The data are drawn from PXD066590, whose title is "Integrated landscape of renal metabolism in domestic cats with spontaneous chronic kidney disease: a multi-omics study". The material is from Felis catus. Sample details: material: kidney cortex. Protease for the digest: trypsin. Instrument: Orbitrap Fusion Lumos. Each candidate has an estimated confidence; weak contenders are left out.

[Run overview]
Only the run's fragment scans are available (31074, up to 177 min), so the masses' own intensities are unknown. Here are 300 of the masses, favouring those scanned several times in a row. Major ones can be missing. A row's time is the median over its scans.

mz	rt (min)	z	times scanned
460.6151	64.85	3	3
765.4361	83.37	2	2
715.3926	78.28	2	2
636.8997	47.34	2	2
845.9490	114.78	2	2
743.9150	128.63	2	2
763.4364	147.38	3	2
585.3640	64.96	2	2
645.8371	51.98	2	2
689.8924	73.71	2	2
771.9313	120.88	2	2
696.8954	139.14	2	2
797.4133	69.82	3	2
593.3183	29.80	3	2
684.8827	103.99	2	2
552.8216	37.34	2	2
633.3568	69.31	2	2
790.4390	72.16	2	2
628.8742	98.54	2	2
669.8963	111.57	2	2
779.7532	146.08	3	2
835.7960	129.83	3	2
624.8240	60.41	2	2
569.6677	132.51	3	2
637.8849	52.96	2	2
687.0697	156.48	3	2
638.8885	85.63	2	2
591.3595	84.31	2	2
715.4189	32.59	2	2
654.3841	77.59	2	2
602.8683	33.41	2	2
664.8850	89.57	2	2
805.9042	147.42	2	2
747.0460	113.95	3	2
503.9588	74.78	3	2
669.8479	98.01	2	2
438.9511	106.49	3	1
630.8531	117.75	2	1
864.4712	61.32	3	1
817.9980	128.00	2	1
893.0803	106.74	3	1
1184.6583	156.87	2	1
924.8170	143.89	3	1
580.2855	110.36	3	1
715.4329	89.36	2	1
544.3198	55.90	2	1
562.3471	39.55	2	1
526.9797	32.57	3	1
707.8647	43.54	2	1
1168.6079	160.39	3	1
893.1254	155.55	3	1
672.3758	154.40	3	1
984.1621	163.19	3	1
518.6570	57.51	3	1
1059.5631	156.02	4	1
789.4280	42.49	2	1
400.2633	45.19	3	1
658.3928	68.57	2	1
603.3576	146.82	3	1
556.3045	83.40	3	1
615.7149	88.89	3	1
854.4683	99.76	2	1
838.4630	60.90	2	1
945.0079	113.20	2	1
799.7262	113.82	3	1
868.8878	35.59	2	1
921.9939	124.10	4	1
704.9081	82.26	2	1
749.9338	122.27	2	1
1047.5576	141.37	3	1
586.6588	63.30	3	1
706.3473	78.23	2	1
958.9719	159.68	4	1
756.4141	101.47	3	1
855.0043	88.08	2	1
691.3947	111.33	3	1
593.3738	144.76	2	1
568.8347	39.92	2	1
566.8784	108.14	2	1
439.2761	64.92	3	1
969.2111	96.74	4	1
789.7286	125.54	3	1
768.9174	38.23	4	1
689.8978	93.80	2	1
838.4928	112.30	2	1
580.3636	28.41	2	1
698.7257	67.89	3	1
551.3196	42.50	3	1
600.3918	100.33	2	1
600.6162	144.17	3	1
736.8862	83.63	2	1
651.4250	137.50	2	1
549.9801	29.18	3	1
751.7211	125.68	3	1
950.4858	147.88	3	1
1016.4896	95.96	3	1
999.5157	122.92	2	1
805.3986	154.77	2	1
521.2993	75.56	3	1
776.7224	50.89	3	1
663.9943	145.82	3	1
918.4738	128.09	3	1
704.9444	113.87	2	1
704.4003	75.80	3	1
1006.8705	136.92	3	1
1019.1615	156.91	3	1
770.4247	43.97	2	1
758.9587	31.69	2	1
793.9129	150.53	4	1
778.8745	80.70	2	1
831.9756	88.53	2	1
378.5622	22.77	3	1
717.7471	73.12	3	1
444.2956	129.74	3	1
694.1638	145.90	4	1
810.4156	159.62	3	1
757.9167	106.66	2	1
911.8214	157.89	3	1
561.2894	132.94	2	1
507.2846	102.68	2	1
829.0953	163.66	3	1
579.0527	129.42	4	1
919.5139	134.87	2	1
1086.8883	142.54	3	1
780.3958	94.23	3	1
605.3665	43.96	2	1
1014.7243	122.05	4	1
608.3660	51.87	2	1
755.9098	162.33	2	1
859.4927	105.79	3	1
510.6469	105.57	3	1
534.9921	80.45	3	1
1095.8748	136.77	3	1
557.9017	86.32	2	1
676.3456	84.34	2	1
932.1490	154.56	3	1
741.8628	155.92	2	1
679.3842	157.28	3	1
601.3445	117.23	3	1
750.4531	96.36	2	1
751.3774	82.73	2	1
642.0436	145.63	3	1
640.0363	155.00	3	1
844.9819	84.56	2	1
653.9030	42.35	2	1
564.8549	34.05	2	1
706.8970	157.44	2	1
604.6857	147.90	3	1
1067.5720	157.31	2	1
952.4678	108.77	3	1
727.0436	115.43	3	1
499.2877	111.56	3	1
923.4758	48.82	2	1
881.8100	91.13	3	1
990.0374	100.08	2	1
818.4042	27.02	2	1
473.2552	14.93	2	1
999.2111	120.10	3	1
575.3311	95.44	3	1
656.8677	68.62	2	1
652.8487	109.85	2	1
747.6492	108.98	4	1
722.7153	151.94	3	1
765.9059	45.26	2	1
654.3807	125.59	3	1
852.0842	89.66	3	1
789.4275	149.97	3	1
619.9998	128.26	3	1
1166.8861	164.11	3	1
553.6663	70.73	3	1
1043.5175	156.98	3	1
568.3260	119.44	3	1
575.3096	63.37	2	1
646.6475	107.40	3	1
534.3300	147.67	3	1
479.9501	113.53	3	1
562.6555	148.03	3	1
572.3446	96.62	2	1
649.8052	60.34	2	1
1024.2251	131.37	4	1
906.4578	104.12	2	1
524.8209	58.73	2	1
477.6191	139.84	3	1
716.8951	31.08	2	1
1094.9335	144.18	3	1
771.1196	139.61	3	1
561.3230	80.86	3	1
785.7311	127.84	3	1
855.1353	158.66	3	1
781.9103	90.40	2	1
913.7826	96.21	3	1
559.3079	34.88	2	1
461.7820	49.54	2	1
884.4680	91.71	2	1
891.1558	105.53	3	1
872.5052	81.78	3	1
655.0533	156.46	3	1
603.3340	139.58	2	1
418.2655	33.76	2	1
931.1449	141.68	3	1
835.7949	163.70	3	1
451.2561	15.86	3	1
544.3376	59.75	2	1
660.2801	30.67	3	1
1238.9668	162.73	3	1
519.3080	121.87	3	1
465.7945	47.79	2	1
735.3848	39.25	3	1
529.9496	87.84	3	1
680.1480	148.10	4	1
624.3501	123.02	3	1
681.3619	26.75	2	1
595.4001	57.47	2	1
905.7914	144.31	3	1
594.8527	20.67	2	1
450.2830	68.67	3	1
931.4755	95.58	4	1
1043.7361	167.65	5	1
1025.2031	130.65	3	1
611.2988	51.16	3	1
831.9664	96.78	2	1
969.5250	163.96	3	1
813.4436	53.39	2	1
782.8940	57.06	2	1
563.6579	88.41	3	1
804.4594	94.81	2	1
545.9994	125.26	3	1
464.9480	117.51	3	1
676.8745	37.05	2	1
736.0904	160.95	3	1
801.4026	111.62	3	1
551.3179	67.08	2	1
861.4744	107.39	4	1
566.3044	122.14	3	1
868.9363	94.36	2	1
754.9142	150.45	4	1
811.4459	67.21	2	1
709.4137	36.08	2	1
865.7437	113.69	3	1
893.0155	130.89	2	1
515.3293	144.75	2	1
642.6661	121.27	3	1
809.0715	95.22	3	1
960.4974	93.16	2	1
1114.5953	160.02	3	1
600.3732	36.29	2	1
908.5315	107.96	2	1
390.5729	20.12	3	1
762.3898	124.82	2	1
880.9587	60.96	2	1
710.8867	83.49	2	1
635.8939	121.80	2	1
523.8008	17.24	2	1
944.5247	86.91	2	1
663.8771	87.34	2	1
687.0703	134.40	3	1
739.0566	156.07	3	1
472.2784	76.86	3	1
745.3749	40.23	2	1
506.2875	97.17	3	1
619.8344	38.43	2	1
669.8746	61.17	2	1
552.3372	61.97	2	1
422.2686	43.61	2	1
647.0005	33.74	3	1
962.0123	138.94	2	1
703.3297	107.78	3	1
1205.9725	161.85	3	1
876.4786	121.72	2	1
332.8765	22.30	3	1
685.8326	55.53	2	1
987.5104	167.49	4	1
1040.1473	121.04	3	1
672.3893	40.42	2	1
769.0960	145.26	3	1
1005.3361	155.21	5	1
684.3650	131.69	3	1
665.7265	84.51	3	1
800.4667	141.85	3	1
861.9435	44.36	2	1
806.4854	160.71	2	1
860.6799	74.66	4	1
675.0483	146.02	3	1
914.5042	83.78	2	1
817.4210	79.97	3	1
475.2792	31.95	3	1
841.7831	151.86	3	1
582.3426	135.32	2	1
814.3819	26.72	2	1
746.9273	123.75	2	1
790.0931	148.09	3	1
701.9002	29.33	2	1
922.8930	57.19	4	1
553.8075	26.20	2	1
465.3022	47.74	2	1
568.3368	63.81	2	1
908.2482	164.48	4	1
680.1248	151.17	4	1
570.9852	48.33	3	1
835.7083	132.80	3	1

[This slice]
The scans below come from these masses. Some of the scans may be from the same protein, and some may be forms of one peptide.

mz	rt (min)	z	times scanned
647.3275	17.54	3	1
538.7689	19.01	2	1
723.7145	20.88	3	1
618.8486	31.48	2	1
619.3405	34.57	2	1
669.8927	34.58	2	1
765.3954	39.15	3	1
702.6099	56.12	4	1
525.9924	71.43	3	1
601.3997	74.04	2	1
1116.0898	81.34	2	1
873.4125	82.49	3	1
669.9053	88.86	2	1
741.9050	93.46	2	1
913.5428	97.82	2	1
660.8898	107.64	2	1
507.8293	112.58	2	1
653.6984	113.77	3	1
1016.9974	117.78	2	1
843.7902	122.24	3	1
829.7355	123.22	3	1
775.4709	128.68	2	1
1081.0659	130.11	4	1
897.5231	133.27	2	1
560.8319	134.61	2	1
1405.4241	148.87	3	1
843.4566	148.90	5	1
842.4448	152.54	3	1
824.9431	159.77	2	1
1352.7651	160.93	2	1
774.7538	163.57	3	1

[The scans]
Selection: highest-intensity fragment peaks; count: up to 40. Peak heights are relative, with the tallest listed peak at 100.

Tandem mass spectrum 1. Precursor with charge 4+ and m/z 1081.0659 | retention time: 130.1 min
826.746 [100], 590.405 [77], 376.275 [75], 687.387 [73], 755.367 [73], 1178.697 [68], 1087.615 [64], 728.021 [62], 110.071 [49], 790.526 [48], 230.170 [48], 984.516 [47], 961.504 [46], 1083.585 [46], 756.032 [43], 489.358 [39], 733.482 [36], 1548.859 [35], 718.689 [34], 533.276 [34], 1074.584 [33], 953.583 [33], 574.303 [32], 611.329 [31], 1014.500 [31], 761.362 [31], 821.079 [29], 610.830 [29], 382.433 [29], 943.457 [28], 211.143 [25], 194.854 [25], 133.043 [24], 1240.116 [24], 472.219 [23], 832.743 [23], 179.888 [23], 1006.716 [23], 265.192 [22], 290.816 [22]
Best match: (+229.16)-SEAGLPAEVHIQDHGDGTHTITYIPLC(+57.02)PGAYTVTIK(+229.16) at M+1, probability 90%
Protein: Calponin-homology (CH) domain-containing protein (FLNA, A0ABI7VSR4)
Interpreted peaks: 590.405 is y3 | 376.275 is y1 | 687.387 is b5 | 1178.697 is y9 | 110.071 is immonium H | 790.526 is y5 | 230.170 is cleaved tag | 984.516 is b8 | 1083.585 is b9 | 489.358 is y2 | 1548.859 is y12 | 953.583 is y6 | 574.303 is b4 | 611.329 is b10^2 iso1 | 761.362 is b20^3 | 610.830 is b10^2 | 943.457 is b16^2 | 211.143 is int(LP) | 133.043 is immonium C(cam) | 1240.116 is b22-NH3^2 | 832.743 is b22^3

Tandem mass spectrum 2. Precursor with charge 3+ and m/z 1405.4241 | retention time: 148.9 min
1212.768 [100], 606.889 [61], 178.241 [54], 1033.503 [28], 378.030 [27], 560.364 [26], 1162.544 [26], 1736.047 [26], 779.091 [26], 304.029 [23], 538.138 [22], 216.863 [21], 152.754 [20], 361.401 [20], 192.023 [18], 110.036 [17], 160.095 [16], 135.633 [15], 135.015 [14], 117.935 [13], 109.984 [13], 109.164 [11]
Best match: (+229.16)-EEGPYEVEVTYDGVPVPGSPFPLEALPPTK(+229.16)PSK(+229.16) at M+1, probability 60%
Protein: Calponin-homology (CH) domain-containing protein (FLNA, A0ABI7VSR4), if the peptide is right
Interpreted peaks: 1212.768 is y7 | 606.889 is y7^2 | 1033.503 is b7 | 560.364 is y3 | 1162.544 is b8

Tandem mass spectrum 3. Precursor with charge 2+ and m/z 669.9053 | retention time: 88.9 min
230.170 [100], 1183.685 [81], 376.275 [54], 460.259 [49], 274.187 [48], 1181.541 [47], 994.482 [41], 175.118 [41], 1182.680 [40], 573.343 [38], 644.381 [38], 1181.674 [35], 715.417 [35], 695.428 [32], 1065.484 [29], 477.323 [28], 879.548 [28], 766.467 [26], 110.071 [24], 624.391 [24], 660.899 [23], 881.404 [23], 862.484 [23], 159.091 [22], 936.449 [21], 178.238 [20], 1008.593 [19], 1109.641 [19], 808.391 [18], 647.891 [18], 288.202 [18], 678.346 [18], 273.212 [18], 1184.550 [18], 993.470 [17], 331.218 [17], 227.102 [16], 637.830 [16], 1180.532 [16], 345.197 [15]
Best match: (+229.16)-TELAAFTK(+229.16), probability 99%
Protein: Protein S100 (S100A11, A0ABI7ZF55)
Interpreted peaks: 230.170 is cleaved tag | 376.275 is y1 | 460.259 is b2 | 573.343 is b3 | 644.381 is b4 | 715.417 is b5 | 695.428 is y4 | 477.323 is y2 | 879.548 is y6 | 766.467 is y5 | 624.391 is y3 | 660.899 is p-H2O^2 | 862.484 is b6 | 1008.593 is y7 | 331.218 is b1

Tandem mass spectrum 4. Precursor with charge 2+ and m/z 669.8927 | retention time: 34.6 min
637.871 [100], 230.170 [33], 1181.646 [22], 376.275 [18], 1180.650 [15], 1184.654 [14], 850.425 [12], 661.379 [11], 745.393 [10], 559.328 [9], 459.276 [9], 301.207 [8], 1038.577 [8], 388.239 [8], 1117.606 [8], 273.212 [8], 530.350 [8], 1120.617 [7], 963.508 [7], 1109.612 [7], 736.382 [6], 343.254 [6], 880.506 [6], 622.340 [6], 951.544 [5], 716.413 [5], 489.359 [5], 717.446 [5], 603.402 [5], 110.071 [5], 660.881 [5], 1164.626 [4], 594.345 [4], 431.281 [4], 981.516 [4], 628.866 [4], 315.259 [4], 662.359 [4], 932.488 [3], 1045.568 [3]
Best match: (+229.16)-ASAYNNLK(+229.16), probability 99%
Protein: V-type proton ATPase subunit C (ATP6V1C1, A0ABI7Y5Y2)
Interpreted peaks: 230.170 is cleaved tag | 376.275 is y1 | 850.425 is b6 | 661.379 is p-NH3^2 | 459.276 is b3 | 301.207 is b1 | 1038.577 is y7 | 388.239 is b2 | 273.212 is a1 | 963.508 is b7 | 736.382 is b5 | 880.506 is y5 | 622.340 is b4 | 951.544 is y6 | 489.359 is y2 | 717.446 is y4 | 603.402 is y3 | 660.881 is p-H2O^2 | 594.345 is a4 | 431.281 is a3

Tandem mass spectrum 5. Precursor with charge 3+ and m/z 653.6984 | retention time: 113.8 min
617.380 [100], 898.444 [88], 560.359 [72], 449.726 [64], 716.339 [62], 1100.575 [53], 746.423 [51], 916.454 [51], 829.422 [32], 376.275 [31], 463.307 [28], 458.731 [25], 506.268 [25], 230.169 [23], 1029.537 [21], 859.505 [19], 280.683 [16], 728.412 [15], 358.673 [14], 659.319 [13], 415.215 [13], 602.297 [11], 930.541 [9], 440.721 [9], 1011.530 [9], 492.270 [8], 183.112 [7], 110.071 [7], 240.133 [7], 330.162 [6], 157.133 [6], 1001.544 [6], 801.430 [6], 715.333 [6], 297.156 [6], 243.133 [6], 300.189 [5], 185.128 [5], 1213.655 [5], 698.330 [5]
Best match: (+229.16)-DAGEGGLSLAIEGPSK(+229.16), probability 99%
Protein: Calponin-homology (CH) domain-containing protein (FLNA, A0ABI7VSR4)
Interpreted peaks: 617.380 is y4 | 898.444 is b8-H2O | 560.359 is y3 | 716.339 is b6 | 1100.575 is b10 | 746.423 is y5 | 916.454 is b8 | 829.422 is b7 | 376.275 is y1 | 463.307 is y2 | 230.169 is cleaved tag | 1029.537 is b9 | 859.505 is y6 | 280.683 is y3^2 | 728.412 is y5-H2O | 659.319 is b5 | 602.297 is b4 | 930.541 is y7 | 1011.530 is b9-H2O | 157.133 is int(LA-CO) | 1001.544 is a9 | 801.430 is a7 | 243.133 is int(IE) | 300.189 is y4-H2O^2 | 185.128 is int(LA) | 1213.655 is b11 | 698.330 is b6-H2O

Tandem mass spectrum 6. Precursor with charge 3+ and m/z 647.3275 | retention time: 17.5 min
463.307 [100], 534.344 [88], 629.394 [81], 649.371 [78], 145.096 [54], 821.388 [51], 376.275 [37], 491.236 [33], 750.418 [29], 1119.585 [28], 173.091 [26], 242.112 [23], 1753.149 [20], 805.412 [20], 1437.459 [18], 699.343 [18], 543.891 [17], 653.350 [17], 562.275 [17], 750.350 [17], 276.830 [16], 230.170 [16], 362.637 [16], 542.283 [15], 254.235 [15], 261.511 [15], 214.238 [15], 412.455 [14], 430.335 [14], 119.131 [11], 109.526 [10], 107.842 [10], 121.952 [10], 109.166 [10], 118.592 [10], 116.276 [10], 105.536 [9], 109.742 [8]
Best match: TASAPQHGAPGAGSTDASK(+229.16), probability 99%
Protein: Calponin-homology (CH) domain-containing protein (FLNA, A0ABI7VSR4)
Interpreted peaks: 463.307 is y2 | 534.344 is y3 | 649.371 is y4 | 145.096 is a2 | 821.388 is b9 | 376.275 is y1 | 491.236 is int(PQHGA) | 750.418 is y5 | 1119.585 is y10 | 173.091 is b2 | 242.112 is b3-H2O | 805.412 is y15^2 | 750.350 is b8 | 230.170 is cleaved tag

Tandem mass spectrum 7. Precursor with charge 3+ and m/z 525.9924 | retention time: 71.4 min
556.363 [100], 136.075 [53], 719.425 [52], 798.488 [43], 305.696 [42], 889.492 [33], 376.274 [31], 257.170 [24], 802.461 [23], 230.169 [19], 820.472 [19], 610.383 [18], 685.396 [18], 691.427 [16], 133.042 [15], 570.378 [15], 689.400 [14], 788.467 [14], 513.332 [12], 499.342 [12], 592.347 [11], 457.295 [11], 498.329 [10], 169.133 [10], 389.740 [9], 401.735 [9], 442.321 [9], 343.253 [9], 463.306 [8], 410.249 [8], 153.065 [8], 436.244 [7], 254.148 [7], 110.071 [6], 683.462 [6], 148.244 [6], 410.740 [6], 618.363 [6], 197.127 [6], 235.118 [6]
Best match: (+229.16)-NLLLDPAPHK(+229.16), probability 98%
Protein: Microtubule associated protein 1S (MAP1S, A0ABI8ASN9)
Interpreted peaks: 798.488 is b5 | 305.696 is y3^2 | 376.274 is y1 | 257.170 is y2^2 | 230.169 is cleaved tag | 610.383 is y3 | 570.378 is b3 | 513.332 is y2 | 457.295 is b2 | 389.740 is y5^2 | 110.071 is immonium H | 683.462 is b4

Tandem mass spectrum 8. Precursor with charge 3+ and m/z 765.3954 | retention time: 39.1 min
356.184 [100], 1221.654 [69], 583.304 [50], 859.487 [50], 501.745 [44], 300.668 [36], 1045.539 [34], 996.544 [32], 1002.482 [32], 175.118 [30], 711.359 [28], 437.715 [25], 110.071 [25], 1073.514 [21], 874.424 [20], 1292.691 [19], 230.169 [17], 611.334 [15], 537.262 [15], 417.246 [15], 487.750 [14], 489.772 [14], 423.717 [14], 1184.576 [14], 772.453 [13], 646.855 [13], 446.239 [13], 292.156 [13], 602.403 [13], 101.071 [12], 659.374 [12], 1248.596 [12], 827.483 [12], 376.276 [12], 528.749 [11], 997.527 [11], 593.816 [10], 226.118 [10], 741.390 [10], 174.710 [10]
Best match: (+229.16)-SEHQYQAPQHSLLELER, probability 99%
Protein: NAD(+) diphosphatase (NUDT13, A0ABI7ZQ66)
Interpreted peaks: 356.184 is b4^2 | 1221.654 is y10 | 583.304 is b3 | 859.487 is y7 | 501.745 is b6^2 | 996.544 is y8 | 1002.482 is b6 | 175.118 is y1 | 711.359 is b4 | 437.715 is b5^2 | 110.071 is immonium H | 1073.514 is b7 | 874.424 is b5 | 1292.691 is y11 | 230.169 is cleaved tag | 611.334 is y10^2 | 537.262 is b7^2 | 417.246 is y3 | 489.772 is y8-H2O^2 | 772.453 is y6 | 646.855 is y11^2 | 446.239 is b2 | 292.156 is b3^2 | 101.071 is immonium Q | 659.374 is y5 | 528.749 is b7-NH3^2 | 226.118 is int(PQ)

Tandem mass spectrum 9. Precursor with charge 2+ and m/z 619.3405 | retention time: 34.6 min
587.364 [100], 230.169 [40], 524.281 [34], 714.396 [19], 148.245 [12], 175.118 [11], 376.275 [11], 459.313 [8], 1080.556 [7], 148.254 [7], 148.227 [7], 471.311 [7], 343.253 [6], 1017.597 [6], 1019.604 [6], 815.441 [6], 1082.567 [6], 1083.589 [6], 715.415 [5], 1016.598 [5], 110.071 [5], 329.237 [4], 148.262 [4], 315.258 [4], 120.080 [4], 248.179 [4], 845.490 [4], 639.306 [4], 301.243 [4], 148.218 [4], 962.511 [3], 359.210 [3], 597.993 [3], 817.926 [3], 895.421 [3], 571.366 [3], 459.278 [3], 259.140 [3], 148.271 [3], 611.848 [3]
Best match: (+229.16)-IQQN(+0.98)TFTR, probability 99%
Protein: Calponin-homology (CH) domain-containing protein (FLNA, A0ABI7VSR4)
Interpreted peaks: 230.169 is cleaved tag | 524.281 is y4 | 714.396 is b4 | 175.118 is y1 | 471.311 is b2 | 343.253 is b1 | 815.441 is b5 | 315.258 is a1 | 120.080 is immonium F | 639.306 is y5 | 962.511 is b6 | 895.421 is y7 | 259.140 is y2-NH3

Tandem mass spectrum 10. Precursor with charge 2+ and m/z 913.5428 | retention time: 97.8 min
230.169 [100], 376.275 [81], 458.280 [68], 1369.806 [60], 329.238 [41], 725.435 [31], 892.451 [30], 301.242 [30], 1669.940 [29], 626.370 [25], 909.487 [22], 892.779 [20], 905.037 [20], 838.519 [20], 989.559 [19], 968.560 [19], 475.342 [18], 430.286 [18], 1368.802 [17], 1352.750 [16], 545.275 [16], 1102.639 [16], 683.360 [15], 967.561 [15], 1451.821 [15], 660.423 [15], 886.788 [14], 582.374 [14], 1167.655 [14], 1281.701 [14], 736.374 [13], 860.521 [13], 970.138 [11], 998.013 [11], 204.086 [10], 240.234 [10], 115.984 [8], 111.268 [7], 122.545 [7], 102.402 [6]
Best match: (+229.16)-VEPAVIEAQNAVK(+229.16), probability 99%
Protein: AAA+ ATPase domain-containing protein (DYNC1H1, A0ABI7XU61)
Interpreted peaks: 230.169 is cleaved tag | 376.275 is y1 | 458.280 is b2 | 329.238 is b1 | 725.435 is b5 | 301.242 is a1 | 626.370 is b4 | 838.519 is b6 | 475.342 is y2 | 430.286 is a2 | 1368.802 is y11 | 967.561 is b7 | 660.423 is y4

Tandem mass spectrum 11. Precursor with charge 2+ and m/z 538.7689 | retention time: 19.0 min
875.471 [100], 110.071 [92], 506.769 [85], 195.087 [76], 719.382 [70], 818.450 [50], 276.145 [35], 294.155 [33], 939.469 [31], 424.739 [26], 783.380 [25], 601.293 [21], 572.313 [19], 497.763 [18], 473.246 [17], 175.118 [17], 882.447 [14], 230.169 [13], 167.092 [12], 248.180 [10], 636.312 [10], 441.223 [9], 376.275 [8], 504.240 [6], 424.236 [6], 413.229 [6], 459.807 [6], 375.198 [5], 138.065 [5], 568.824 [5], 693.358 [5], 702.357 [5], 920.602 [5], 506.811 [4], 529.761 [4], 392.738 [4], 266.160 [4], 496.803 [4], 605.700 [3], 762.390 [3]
Best match: HGVFVGSAM(+15.99)R, probability 99%
Protein: phosphoenolpyruvate carboxykinase (GTP) (PCK2, A0ABI7ZXR9)
Interpreted peaks: 875.471 is y9-CH4SO | 110.071 is immonium H | 506.769 is p-CH4SO^2 | 195.087 is b2 | 719.382 is y7-CH4SO | 818.450 is y8-CH4SO | 276.145 is b3-H2O | 294.155 is b3 | 939.469 is y9 | 783.380 is y7 | 572.313 is y6-CH4SO | 473.246 is y5-CH4SO | 175.118 is y1 | 882.447 is y8 | 167.092 is a2 | 636.312 is y6 | 441.223 is b4 | 413.229 is a4 | 529.761 is p-H2O^2 | 266.160 is a3

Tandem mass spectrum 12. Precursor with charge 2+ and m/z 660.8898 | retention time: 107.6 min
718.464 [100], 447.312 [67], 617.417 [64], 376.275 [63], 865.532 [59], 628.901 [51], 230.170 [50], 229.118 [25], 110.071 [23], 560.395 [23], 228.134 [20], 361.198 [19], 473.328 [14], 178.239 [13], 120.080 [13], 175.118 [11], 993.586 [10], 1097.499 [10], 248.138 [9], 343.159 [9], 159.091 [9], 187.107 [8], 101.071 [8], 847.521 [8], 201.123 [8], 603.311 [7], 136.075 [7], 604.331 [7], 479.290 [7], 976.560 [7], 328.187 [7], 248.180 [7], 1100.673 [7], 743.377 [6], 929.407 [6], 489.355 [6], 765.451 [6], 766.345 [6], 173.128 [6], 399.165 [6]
Best match: LDVQFTGLAK(+229.16), probability 99%
Protein: Calponin-homology (CH) domain-containing protein (FLNA, A0ABI7VSR4)
Interpreted peaks: 718.464 is y5 | 447.312 is y2 | 617.417 is y4 | 376.275 is y1 | 865.532 is y6 | 230.170 is cleaved tag | 229.118 is b2 | 560.395 is y3 | 228.134 is int(VQ) | 120.080 is immonium F | 993.586 is y7 | 343.159 is int(DVQ) | 101.071 is immonium Q | 847.521 is y6-H2O | 201.123 is a2 | 603.311 is b5 | 976.560 is y7-NH3 | 328.187 is b3 | 743.377 is b7-H2O

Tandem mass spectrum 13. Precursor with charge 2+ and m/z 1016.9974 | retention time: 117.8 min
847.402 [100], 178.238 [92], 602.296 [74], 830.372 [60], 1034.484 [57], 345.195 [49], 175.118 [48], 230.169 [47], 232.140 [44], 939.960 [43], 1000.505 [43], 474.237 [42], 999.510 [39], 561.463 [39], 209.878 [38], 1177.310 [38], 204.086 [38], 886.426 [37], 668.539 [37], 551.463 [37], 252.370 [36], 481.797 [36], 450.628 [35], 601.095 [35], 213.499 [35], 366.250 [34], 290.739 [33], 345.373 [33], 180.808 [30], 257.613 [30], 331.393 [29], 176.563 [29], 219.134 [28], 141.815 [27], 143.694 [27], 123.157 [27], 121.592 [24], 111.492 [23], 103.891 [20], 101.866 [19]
Best match: (+229.16)-DEAGHFLWPGFGENAR at M+1, probability 90%
Protein: phosphoenolpyruvate carboxykinase (GTP) (PCK2, A0ABI7ZXR9)
Interpreted peaks: 847.402 is y8 | 602.296 is b4 | 830.372 is y8-NH3 | 345.195 is b1 | 175.118 is y1 | 230.169 is cleaved tag | 1000.505 is b7 iso1 | 474.237 is b2 | 999.510 is b7 | 886.426 is b6

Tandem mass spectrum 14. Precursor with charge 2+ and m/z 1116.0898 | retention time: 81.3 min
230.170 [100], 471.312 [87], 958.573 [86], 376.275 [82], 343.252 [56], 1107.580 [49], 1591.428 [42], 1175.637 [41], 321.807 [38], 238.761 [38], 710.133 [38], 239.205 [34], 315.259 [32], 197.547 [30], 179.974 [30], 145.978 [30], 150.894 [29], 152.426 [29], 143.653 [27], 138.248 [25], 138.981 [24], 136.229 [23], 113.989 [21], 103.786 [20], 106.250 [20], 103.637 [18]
Best match: (+229.16)-IQVQDNEGC(+57.02)PVEASVK(+229.16), probability 90%
Protein: Calponin-homology (CH) domain-containing protein (FLNA, A0ABI7VSR4)
Interpreted peaks: 230.170 is cleaved tag | 471.312 is b2 | 958.573 is y7 | 376.275 is y1 | 343.252 is b1 | 1107.580 is p-NH3^2 | 1175.637 is y9 | 315.259 is a1

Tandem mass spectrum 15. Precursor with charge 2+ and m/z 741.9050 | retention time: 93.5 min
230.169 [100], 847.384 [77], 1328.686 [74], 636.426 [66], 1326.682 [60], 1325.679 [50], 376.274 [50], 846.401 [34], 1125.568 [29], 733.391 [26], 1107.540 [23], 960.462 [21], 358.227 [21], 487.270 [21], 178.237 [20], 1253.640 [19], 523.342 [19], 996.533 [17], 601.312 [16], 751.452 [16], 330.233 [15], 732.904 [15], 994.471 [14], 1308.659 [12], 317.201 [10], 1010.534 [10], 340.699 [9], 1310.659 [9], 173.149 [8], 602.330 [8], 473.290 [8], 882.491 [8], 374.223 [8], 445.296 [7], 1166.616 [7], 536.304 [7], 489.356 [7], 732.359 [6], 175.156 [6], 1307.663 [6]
Best match: (+229.16)-QENMDLFK(+229.16), probability 99%
Protein: Catenin alpha 1 (CTNNA1, A0ABI7ZCV9)
Interpreted peaks: 230.169 is cleaved tag | 847.384 is b5 | 636.426 is y3 | 376.274 is y1 | 1125.568 is y7 | 733.391 is p-NH3^2 | 960.462 is b6 | 358.227 is b1 | 487.270 is b2 | 523.342 is y2 | 996.533 is y6 | 601.312 is b3 | 751.452 is y4 | 330.233 is a1 | 882.491 is y5

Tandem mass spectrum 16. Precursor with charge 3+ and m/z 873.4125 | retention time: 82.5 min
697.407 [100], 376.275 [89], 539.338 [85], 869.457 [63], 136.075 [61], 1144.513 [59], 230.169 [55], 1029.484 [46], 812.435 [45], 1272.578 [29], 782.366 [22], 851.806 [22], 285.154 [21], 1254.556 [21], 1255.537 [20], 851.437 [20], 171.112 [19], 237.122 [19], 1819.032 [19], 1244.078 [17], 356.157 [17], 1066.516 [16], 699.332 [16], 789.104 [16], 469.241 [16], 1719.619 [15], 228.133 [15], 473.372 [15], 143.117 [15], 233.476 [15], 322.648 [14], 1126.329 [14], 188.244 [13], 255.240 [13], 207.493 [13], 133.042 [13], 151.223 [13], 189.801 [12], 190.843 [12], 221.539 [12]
Best match: VANPSGNLTETYVQDC(+57.02)GDGTYK(+229.16), probability 99%
Protein: Calponin-homology (CH) domain-containing protein (FLNA, A0ABI7VSR4)
Interpreted peaks: 697.407 is y4 | 376.275 is y1 | 539.338 is y2 | 869.457 is y6 | 136.075 is immonium Y | 1144.513 is y8 | 230.169 is cleaved tag | 1029.484 is y7 | 812.435 is y5 | 1272.578 is y9 | 285.154 is b3 | 1254.556 is y9-H2O | 1255.537 is y9-NH3 | 851.437 is y6-H2O | 171.112 is b2 | 356.157 is int(NPSG) | 1066.516 is b11-H2O | 469.241 is b5 | 228.133 is int(NL) | 143.117 is a2 | 133.042 is immonium C(cam)

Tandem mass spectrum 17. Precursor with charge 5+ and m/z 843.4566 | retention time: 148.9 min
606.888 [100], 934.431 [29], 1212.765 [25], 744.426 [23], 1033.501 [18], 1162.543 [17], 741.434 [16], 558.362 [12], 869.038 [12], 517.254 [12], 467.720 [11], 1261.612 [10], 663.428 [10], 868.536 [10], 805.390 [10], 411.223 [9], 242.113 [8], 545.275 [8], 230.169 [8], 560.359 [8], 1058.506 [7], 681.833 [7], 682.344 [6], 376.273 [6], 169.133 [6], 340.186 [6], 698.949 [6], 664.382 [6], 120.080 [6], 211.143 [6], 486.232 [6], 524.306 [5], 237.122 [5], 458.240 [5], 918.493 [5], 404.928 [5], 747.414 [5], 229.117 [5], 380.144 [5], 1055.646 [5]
Best match: (+229.16)-EEGPYEVEVTYDGVPVPGSPFPLEALPPTK(+229.16)PSK(+229.16), probability 90%
Protein: Calponin-homology (CH) domain-containing protein (FLNA, A0ABI7VSR4)
Interpreted peaks: 606.888 is y7^2 | 934.431 is b6 | 1212.765 is y7 | 1033.501 is b7 | 1162.543 is b8 | 558.362 is y6^2 | 869.038 is y12^2 iso1 | 1261.612 is b9 | 663.428 is y8^2 | 868.536 is y12^2 | 805.390 is b5 | 411.223 is int(PLEA) | 242.113 is int(PGS) | 545.275 is b3 | 230.169 is cleaved tag | 560.359 is y3 | 376.273 is y1 | 340.186 is int(PLE) | 698.949 is y9^2 | 120.080 is immonium F | 211.143 is int(PL) | 486.232 is int(PGSPF) | 524.306 is int(PLEAL) | 404.928 is y7^3 | 229.117 is int(EV) | 380.144 is int(TYD)

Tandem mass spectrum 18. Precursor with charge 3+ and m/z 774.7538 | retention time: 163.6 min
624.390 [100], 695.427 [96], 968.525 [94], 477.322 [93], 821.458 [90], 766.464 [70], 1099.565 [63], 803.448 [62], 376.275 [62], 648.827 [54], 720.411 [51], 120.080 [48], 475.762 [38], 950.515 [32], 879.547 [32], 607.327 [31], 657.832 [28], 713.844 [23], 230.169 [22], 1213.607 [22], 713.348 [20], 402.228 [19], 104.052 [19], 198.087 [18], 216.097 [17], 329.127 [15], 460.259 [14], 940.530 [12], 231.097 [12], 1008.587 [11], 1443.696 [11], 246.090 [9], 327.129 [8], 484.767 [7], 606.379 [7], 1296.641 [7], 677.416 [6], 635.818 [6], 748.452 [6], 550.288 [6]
Against scan 3, the neutral mass is about 983.44 Da heavier. The peaks in common include that scan's b2, y1, y2, y3, y4, y5, y6 and y7.
Best match: (+229.16)-TEFLTFMNTELAAFTK(+229.16), probability 99%
Protein: Protein S100 (S100A11, A0ABI7ZF55)
Interpreted peaks: 624.390 is y3 | 695.427 is y4 | 968.525 is b6 | 477.322 is y2 | 821.458 is b5 | 766.464 is y5 | 1099.565 is b7 | 803.448 is b5-H2O | 376.275 is y1 | 720.411 is b4 | 120.080 is immonium F | 950.515 is b6-H2O | 879.547 is y6 | 607.327 is b3 | 230.169 is cleaved tag | 1213.607 is b8 | 104.052 is immonium M | 198.087 is int(NT-H2O) | 216.097 is int(NT) | 460.259 is b2 | 940.530 is a6 | 231.097 is int(TE) | 1008.587 is y7 | 1443.696 is b10 | 246.090 is int(MN) | 606.379 is y3-H2O | 1296.641 is b9-H2O | 677.416 is y4-H2O | 748.452 is y5-H2O

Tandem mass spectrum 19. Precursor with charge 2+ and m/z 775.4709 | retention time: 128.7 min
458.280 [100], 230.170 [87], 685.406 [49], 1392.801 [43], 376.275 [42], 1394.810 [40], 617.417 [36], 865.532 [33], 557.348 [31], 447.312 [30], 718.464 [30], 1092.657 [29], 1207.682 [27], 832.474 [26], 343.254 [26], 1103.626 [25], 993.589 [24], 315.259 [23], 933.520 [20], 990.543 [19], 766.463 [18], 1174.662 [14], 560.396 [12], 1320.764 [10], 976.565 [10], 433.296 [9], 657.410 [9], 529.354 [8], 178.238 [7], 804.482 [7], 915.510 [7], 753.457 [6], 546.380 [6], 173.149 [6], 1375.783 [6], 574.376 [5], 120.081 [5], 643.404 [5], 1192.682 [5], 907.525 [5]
Against scan 12, this peptide measures about 229.16 Da heavier. Recurring here: that scan's y1, y2, y3, y4, y5, y6 and y7. Shifted by that mass: scan 12's b2 to 458.280, b3 to 557.348, b5 to 832.474.
Best match: (+229.16)-LDVQFTGLAK(+229.16), probability 99%
Protein: Calponin-homology (CH) domain-containing protein (FLNA, A0ABI7VSR4)
Interpreted peaks: 458.280 is b2 | 230.170 is cleaved tag | 685.406 is b4 | 376.275 is y1 | 617.417 is y4 | 865.532 is y6 | 557.348 is b3 | 447.312 is y2 | 718.464 is y5 | 1092.657 is y8 | 1207.682 is y9 | 832.474 is b5 | 343.254 is b1 | 1103.626 is b8 | 993.589 is y7 | 315.259 is a1 | 933.520 is b6 | 990.543 is b7 | 766.463 is p-H2O^2 | 1174.662 is b9 | 560.396 is y3 | 976.565 is y7-NH3 | 657.410 is a4 | 529.354 is a3 | 804.482 is a5 | 915.510 is b6-H2O | 120.081 is immonium F

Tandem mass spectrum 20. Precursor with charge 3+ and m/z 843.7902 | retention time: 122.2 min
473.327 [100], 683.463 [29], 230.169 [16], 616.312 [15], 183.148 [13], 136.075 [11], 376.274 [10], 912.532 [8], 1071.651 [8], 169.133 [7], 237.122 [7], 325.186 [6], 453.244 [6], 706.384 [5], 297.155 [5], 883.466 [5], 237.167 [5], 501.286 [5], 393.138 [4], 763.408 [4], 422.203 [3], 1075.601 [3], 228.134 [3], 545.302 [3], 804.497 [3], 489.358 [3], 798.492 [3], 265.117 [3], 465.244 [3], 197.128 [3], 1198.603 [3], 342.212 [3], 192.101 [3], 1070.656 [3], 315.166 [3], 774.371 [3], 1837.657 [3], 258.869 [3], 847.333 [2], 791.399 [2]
Best match: YTPVQQGPVGINVTYGGDPIPK(+229.16), probability 90%
Protein: Calponin-homology (CH) domain-containing protein (FLNA, A0ABI7VSR4)
Interpreted peaks: 473.327 is y2 | 683.463 is y4 | 230.169 is cleaved tag | 136.075 is immonium Y | 376.274 is y1 | 912.532 is y7 | 169.133 is int(PV-CO) | 237.122 is a2 | 325.186 is int(PVQ) | 453.244 is int(PVQQ) | 297.155 is int(NVT-H2O) | 237.167 is y2^2 | 393.138 is int(YGGD) | 1075.601 is y8 | 228.134 is int(VQ) | 798.492 is y5 | 265.117 is b2 | 197.128 is int(PV) | 315.166 is int(NVT) | 774.371 is b7

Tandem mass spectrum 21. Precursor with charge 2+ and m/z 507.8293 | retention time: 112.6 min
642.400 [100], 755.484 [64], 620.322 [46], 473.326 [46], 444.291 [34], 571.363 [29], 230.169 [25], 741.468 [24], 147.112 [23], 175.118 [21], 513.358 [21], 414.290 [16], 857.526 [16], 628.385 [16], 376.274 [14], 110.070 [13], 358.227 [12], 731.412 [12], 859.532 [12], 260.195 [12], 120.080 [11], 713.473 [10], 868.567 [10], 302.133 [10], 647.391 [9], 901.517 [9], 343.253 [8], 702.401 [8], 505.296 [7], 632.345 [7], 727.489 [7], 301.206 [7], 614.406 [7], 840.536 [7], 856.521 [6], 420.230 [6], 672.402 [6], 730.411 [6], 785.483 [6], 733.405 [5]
Best match: (+229.16)-LLDGLVR, probability 95%
Protein: Microtubule associated protein 1S (MAP1S, A0ABI8ASN9)
Interpreted peaks: 444.291 is y4 | 571.363 is b3 | 230.169 is cleaved tag | 741.468 is b5 | 175.118 is y1 | 628.385 is b4 | 713.473 is a5 | 343.253 is b1 | 840.536 is b6 | 672.402 is y6

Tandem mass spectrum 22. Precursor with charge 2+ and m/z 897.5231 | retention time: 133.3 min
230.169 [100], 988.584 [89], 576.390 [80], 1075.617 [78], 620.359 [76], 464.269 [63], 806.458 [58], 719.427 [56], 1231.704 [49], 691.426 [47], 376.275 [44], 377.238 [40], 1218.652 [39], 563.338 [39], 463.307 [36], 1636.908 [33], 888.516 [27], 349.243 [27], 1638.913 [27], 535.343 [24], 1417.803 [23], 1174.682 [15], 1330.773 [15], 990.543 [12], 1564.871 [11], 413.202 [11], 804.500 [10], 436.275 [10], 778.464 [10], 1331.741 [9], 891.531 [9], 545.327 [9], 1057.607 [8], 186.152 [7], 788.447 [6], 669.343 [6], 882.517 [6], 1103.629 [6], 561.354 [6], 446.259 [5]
Best match: (+229.16)-FSVGVSPSLDLSK(+229.16), probability 99%
Protein: Calponin-homology (CH) domain-containing protein (FLNA, A0ABI7VSR4)
Interpreted peaks: 230.169 is cleaved tag | 988.584 is y7 | 576.390 is y3 | 1075.617 is y8 | 620.359 is b4 | 464.269 is b2 | 806.458 is b6 | 719.427 is b5 | 1231.704 is y10 | 376.275 is y1 | 377.238 is b1 | 1218.652 is b10 | 563.338 is b3 | 463.307 is y2 | 888.516 is p-H2O^2 | 349.243 is a1 | 535.343 is a3 | 1417.803 is y12 | 1174.682 is y9 | 1330.773 is y11 | 990.543 is b8 | 413.202 is int(PSLD) | 804.500 is y5 | 436.275 is a2 | 778.464 is a6 | 1331.741 is b11 | 891.531 is y6 | 545.327 is b3-H2O | 1057.607 is y8-H2O | 788.447 is b6-H2O | 1103.629 is b9 | 446.259 is b2-H2O

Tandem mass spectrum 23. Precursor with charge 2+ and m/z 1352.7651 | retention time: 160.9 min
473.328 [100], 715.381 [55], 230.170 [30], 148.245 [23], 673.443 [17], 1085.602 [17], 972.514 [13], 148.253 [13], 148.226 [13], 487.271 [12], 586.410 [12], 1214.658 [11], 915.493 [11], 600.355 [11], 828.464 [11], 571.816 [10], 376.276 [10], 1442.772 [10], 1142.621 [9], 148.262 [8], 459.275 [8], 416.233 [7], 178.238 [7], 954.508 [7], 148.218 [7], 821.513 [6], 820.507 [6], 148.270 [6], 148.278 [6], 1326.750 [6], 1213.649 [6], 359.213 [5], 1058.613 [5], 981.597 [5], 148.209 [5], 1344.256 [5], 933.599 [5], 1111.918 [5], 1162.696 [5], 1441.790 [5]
Best match: (+229.16)-EGALDLSGLGAIDTTQLFSLPK(+229.16), probability 99%
Protein: phosphoenolpyruvate carboxykinase (GTP) (PCK2, A0ABI7ZXR9)
Interpreted peaks: 473.328 is y2 | 715.381 is b5 | 230.170 is cleaved tag | 673.443 is y4 | 1085.602 is b9 | 972.514 is b8 | 487.271 is b3 | 586.410 is y3 | 915.493 is b7 | 600.355 is b4 | 828.464 is b6 | 376.276 is y1 | 1142.621 is b10 | 459.275 is a3 | 416.233 is b2 | 954.508 is b8-H2O | 821.513 is y5 iso1 | 820.507 is y5 | 1326.750 is b12 | 1213.649 is b11 | 359.213 is b1 | 1344.256 is p-NH3^2 | 933.599 is y6 | 1162.696 is y8 | 1441.790 is b13

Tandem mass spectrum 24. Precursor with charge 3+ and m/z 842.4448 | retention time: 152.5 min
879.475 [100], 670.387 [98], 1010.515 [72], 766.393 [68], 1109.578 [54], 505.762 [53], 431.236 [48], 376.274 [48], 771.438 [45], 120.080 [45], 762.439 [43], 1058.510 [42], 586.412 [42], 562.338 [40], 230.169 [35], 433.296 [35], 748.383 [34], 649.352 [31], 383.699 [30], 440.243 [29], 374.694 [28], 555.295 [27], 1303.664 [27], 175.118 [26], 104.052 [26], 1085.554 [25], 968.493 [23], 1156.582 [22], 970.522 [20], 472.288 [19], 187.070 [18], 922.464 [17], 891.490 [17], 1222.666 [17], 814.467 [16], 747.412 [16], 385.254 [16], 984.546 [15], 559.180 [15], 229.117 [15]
Best match: (+229.16)-GAGSYTIMVLFADQATPTSPIR, probability 99%
Protein: Calponin-homology (CH) domain-containing protein (FLNA, A0ABI7VSR4)
Interpreted peaks: 879.475 is b7 | 670.387 is y6 | 1010.515 is b8 | 766.393 is b6 | 1109.578 is b9 | 771.438 is y7 | 120.080 is immonium F | 230.169 is cleaved tag | 748.383 is b6-H2O | 1303.664 is y12 | 175.118 is y1 | 104.052 is immonium M | 1085.554 is y10 | 1156.582 is y11 | 970.522 is y9 | 472.288 is y4 | 187.070 is int(AD) | 1222.666 is b10 | 385.254 is y3

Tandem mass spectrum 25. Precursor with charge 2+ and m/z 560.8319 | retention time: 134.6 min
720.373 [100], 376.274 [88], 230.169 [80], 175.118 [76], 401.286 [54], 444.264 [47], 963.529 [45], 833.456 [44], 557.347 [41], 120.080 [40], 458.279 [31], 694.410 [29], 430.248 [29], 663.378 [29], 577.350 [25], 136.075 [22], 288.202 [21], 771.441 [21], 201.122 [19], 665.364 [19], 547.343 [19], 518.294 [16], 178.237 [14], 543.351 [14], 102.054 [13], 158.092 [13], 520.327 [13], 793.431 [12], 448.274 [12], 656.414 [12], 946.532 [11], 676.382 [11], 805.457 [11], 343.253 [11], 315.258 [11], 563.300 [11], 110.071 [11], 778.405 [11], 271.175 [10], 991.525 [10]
Best match: (+229.16)-LDFDLIR, probability 50%; (+229.16)-IDFDIIR, probability 50%
Protein: Calponin-homology (CH) domain-containing protein (FLNA, A0ABI7VSR4)
Interpreted peaks (top candidate): 720.373 is b4 | 230.169 is cleaved tag | 175.118 is y1 | 401.286 is y3 | 833.456 is b5 | 120.080 is immonium F | 458.279 is b2 | 663.378 is y5 | 577.350 is a3 | 288.202 is y2 | 158.092 is y1-NH3 | 946.532 is b6 | 805.457 is a5 | 343.253 is b1 | 315.258 is a1 | 778.405 is y6 | 271.175 is y2-NH3

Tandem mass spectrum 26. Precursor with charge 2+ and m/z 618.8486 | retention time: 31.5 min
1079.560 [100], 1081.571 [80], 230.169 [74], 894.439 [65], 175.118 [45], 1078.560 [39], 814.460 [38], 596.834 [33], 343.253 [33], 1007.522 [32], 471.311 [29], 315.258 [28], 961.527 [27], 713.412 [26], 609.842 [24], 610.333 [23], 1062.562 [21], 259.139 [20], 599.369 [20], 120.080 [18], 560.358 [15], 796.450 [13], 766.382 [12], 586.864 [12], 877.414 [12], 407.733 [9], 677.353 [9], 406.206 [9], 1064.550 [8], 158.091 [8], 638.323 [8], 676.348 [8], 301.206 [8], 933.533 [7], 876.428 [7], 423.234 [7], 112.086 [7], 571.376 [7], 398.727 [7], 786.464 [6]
Compared with scan 9, the neutral mass is about 0.98 Da lighter. The peaks in common include scan 9's b1, b2 and y1. Shifted by that mass: scan 9's b4 to 713.412, b5 to 814.460, b6 to 961.527, y5 to 638.323, y7 to 894.439.
Best match: (+229.16)-IQQNTFTR, probability 99%
Protein: Calponin-homology (CH) domain-containing protein (FLNA, A0ABI7VSR4)
Interpreted peaks: 230.169 is cleaved tag | 894.439 is y7 | 175.118 is y1 | 814.460 is b5 | 343.253 is b1 | 471.311 is b2 | 315.258 is a1 | 961.527 is b6 | 713.412 is b4 | 609.842 is p-H2O^2 | 610.333 is p-NH3^2 | 259.139 is y2-NH3 | 599.369 is b3 | 120.080 is immonium F | 796.450 is b5-H2O | 766.382 is y6 | 877.414 is y7-NH3 | 406.206 is y3-NH3 | 158.091 is y1-NH3 | 638.323 is y5 | 933.533 is a6 | 876.428 is y7-H2O | 423.234 is y3 | 112.086 is immonium R-NH3 | 571.376 is a3 | 786.464 is a5

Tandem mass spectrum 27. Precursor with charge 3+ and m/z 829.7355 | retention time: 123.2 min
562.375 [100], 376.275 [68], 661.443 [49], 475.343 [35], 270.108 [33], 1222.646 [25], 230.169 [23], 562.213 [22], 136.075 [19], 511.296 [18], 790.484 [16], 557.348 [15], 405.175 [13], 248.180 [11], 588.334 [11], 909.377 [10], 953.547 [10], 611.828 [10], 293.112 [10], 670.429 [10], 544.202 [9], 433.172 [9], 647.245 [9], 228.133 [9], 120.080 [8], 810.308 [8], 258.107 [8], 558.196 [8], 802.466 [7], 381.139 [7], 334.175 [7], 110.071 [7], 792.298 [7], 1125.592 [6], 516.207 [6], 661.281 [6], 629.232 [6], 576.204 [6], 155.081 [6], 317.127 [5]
Best match: DGSC(+57.02)GVAYVVQEPGDYEVSVK(+229.16), probability 99%
Protein: Calponin-homology (CH) domain-containing protein (FLNA, A0ABI7VSR4)
Interpreted peaks: 562.375 is y3 | 376.275 is y1 | 661.443 is y4 | 475.343 is y2 | 270.108 is int(PGD) | 1222.646 is y9 | 230.169 is cleaved tag | 562.213 is int(PGDYE) | 136.075 is immonium Y | 790.484 is y5 | 909.377 is b9 | 953.547 is y6 | 611.828 is y9^2 | 293.112 is int(YE) | 433.172 is int(PGDY) | 647.245 is b7 | 228.133 is int(VQ) | 810.308 is b8 | 258.107 is int(QE) | 558.196 is b6-H2O | 334.175 is int(VAY) | 792.298 is b8-H2O | 1125.592 is y8 | 661.281 is int(PGDYEV) | 629.232 is b7-H2O | 576.204 is b6 | 155.081 is int(PG) | 317.127 is int(C(+57.02)GV)

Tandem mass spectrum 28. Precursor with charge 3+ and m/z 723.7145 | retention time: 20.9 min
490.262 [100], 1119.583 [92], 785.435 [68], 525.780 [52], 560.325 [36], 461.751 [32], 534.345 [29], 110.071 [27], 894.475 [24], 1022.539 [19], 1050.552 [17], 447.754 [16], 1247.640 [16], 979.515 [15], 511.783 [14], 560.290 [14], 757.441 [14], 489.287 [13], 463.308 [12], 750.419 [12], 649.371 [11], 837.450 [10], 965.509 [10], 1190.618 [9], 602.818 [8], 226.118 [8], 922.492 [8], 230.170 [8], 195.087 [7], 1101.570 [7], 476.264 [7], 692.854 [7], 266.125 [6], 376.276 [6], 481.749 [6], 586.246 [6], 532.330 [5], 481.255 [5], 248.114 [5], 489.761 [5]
Relative to scan 6, the neutral mass is about 229.16 Da heavier. The peaks in common include that scan's y1, y2, y3, y4, y5 and y10. Moved by the same mass: scan 6's b8 to 979.515, b9 to 1050.552.
Best match: (+229.16)-TASAPQHGAPGAGSTDASK(+229.16), probability 99%
Protein: Calponin-homology (CH) domain-containing protein (FLNA, A0ABI7VSR4)
Interpreted peaks: 490.262 is b8^2 | 1119.583 is y10 | 785.435 is b6 | 525.780 is b9^2 | 560.325 is b4 | 461.751 is b7^2 | 534.345 is y3 | 110.071 is immonium H | 894.475 is y7 | 1022.539 is y9 | 1050.552 is b9 | 1247.640 is y12 | 979.515 is b8 | 560.290 is y10^2 | 757.441 is a6 | 489.287 is b3 | 463.308 is y2 | 750.419 is y5 | 649.371 is y4 | 837.450 is y6 | 965.509 is y8 | 1190.618 is y11 | 602.818 is b11^2 | 226.118 is int(PQ) | 922.492 is b7 | 230.170 is cleaved tag | 195.087 is int(HG) | 1101.570 is y10-H2O | 692.854 is y13^2 | 266.125 is int(QH) | 376.276 is y1 | 481.749 is b8-NH3^2 | 532.330 is a4 | 481.255 is b8-H2O^2

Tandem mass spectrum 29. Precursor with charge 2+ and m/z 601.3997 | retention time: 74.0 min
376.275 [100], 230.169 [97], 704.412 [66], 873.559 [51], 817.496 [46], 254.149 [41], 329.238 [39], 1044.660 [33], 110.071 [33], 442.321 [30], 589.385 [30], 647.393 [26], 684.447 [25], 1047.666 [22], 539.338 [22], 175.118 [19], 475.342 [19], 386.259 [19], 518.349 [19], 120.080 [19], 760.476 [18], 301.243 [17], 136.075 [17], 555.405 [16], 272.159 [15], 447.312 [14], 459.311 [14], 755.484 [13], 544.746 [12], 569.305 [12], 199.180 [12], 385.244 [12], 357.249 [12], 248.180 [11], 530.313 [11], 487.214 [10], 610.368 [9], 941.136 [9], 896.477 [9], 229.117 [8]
Best match: (+229.16)-VLIEAAK(+229.16), probability 99%
Protein: Catenin alpha 1 (CTNNA1, A0ABI7ZCV9)
Interpreted peaks: 376.275 is y1 | 230.169 is cleaved tag | 873.559 is y6 | 329.238 is b1 | 442.321 is b2 | 647.393 is y4 | 684.447 is b4 | 518.349 is y3 | 760.476 is y5 | 301.243 is a1 | 555.405 is b3 | 447.312 is y2 | 755.484 is b5

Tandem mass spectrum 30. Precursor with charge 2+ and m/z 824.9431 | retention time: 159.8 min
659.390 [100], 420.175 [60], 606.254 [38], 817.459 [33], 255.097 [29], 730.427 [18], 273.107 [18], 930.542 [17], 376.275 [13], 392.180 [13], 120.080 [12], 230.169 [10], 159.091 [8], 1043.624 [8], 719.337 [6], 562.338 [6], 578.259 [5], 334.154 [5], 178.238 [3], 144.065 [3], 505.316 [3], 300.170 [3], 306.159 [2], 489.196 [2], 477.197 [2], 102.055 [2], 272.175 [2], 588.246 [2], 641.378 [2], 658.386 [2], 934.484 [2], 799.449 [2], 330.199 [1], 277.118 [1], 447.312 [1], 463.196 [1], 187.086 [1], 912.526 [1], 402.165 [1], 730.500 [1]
Best match: (+42.01)-TEFWLISAPGEK(+229.16), probability 99%
Protein: V-type proton ATPase subunit C (ATP6V1C1, A0ABI7Y5Y2)
Interpreted peaks: 659.390 is y4 | 420.175 is b3 | 606.254 is b4 | 817.459 is y6 | 255.097 is b2-H2O | 730.427 is y5 | 273.107 is b2 | 930.542 is y7 | 376.275 is y1 | 392.180 is a3 | 120.080 is immonium F | 230.169 is cleaved tag | 159.091 is immonium W | 1043.624 is y8 | 719.337 is b5 | 562.338 is y3 | 578.259 is a4 | 334.154 is int(FW) | 144.065 is b1 | 505.316 is y2 | 300.170 is int(WL) | 306.159 is int(FW-CO) | 102.055 is immonium E | 272.175 is int(WL-CO) | 588.246 is b4-H2O | 641.378 is y4-H2O | 799.449 is y6-H2O | 277.118 is int(EF) | 463.196 is int(EFW) | 912.526 is y7-H2O | 402.165 is b3-H2O

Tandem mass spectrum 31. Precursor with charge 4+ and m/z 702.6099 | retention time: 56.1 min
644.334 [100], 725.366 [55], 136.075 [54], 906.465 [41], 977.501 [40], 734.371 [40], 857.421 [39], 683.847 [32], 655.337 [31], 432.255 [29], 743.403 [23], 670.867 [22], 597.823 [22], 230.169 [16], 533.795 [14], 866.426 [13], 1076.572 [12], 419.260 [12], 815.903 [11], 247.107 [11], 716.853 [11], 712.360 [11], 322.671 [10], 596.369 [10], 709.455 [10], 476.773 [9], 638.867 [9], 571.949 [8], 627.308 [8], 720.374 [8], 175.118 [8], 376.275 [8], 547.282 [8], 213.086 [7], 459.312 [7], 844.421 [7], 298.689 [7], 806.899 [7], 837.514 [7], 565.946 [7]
Best match: (+229.16)-KTHIQDNQDGTYTVAYVPDVTGR, probability 55%; K(+229.16)THIQDNQDGTYTVAYVPDVTGR, probability 45%
Protein: Calponin-homology (CH) domain-containing protein (FLNA, A0ABI7VSR4)
Interpreted peaks (top candidate): 644.334 is y6 | 725.366 is b11-H2O^2 | 136.075 is immonium Y | 906.465 is y8 | 977.501 is y9 | 734.371 is b11^2 | 857.421 is b13-H2O^2 | 683.847 is b10^2 | 655.337 is b9^2 | 432.255 is y4 | 743.403 is y7 | 597.823 is b8^2 | 230.169 is cleaved tag | 533.795 is b7^2 | 866.426 is b13^2 | 1076.572 is y10 | 419.260 is b5^2 | 815.903 is b12^2 | 712.360 is y13-H2O^2 | 322.671 is y6^2 | 596.369 is b3 | 709.455 is b4 | 476.773 is b6^2 | 627.308 is y6-NH3 | 175.118 is y1 | 547.282 is y5 | 213.086 is int(PD) | 459.312 is b2 | 298.689 is b3^2 | 806.899 is b12-H2O^2 | 837.514 is b5

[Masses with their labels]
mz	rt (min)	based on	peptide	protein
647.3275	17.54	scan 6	TASAPQHGAPGAGSTDASK(+229.16)	FLNA
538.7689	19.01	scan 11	HGVFVGSAM(+15.99)R	PCK2
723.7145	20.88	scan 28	(+229.16)-TASAPQHGAPGAGSTDASK(+229.16)	FLNA
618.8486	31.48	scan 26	(+229.16)-IQQNTFTR	FLNA
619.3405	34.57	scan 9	(+229.16)-IQQN(+0.98)TFTR	FLNA
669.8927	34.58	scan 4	(+229.16)-ASAYNNLK(+229.16)	ATP6V1C1
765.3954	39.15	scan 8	(+229.16)-SEHQYQAPQHSLLELER	NUDT13
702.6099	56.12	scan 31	(+229.16)-KTHIQDNQDGTYTVAYVPDVTGR (site uncertain)	FLNA
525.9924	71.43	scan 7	(+229.16)-NLLLDPAPHK(+229.16)	MAP1S
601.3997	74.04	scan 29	(+229.16)-VLIEAAK(+229.16)	CTNNA1
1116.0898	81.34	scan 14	(+229.16)-IQVQDNEGC(+57.02)PVEASVK(+229.16)	FLNA
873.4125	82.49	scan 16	VANPSGNLTETYVQDC(+57.02)GDGTYK(+229.16)	FLNA
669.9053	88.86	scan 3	(+229.16)-TELAAFTK(+229.16)	S100A11
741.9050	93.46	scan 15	(+229.16)-QENMDLFK(+229.16)	CTNNA1
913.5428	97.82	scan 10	(+229.16)-VEPAVIEAQNAVK(+229.16)	DYNC1H1
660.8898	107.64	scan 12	LDVQFTGLAK(+229.16)	FLNA
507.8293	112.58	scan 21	(+229.16)-LLDGLVR	MAP1S
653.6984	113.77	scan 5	(+229.16)-DAGEGGLSLAIEGPSK(+229.16)	FLNA
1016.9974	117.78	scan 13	(+229.16)-DEAGHFLWPGFGENAR at M+1	PCK2
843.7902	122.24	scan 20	YTPVQQGPVGINVTYGGDPIPK(+229.16)	FLNA
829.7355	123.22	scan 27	DGSC(+57.02)GVAYVVQEPGDYEVSVK(+229.16)	FLNA
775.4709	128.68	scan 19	(+229.16)-LDVQFTGLAK(+229.16)	FLNA
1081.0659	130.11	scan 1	(+229.16)-SEAGLPAEVHIQDHGDGTHTITYIPLC(+57.02)PGAYTVTIK(+229.16) at M+1	FLNA
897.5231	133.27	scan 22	(+229.16)-FSVGVSPSLDLSK(+229.16)	FLNA
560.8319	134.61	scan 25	(+229.16)-LDFDLIR (I or L uncertain)	FLNA
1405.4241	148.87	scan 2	(+229.16)-EEGPYEVEVTYDGVPVPGSPFPLEALPPTK(+229.16)PSK(+229.16) at M+1 (uncertain)	FLNA, if the peptide is right
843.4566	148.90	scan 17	(+229.16)-EEGPYEVEVTYDGVPVPGSPFPLEALPPTK(+229.16)PSK(+229.16)	FLNA
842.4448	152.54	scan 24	(+229.16)-GAGSYTIMVLFADQATPTSPIR	FLNA
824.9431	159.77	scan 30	(+42.01)-TEFWLISAPGEK(+229.16)	ATP6V1C1
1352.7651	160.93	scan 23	(+229.16)-EGALDLSGLGAIDTTQLFSLPK(+229.16)	PCK2
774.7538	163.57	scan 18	(+229.16)-TEFLTFMNTELAAFTK(+229.16)	S100A11

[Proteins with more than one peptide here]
- Scans 1, 5, 6, 9, 12, 14, 16, 17, 19, 20, 22, 24, 25, 26, 27, 28 and 31: 14 peptides of Calponin-homology (CH) domain-containing protein (FLNA, A0ABI7VSR4). These scans cover residues 44-51, 709-724, 822-828, 842-863, 907-916, 937-958, 961-973, 1037-1069, 1199-1234, 1297-1318, 1593-1615, 1892-1907, 2290-2310 and 2541-2559 of its 2647 residues. Scan 2 may belong here too.
- Scans 3 and 18: 2 peptides of Protein S100 (S100A11, A0ABI7ZF55). These scans cover residues 37-52 of its 104 residues.
- Scans 4 and 30: 2 peptides of V-type proton ATPase subunit C (ATP6V1C1, A0ABI7Y5Y2). These scans cover residues 2-13 and 140-147 of its 439 residues.
- Scans 7 and 21: 2 peptides of Microtubule associated protein 1S (MAP1S, A0ABI8ASN9). These scans cover residues 105-114 and 440-446 of its 1064 residues.
- Scans 11, 13 and 23: 3 peptides of phosphoenolpyruvate carboxykinase (GTP) (PCK2, A0ABI7ZXR9). These scans cover residues 470-479, 538-553 and 579-600 of its 640 residues.
- Scans 15 and 29: 2 peptides of Catenin alpha 1 (CTNNA1, A0ABI7ZCV9). These scans cover residues 425-431 and 503-510 of its 928 residues.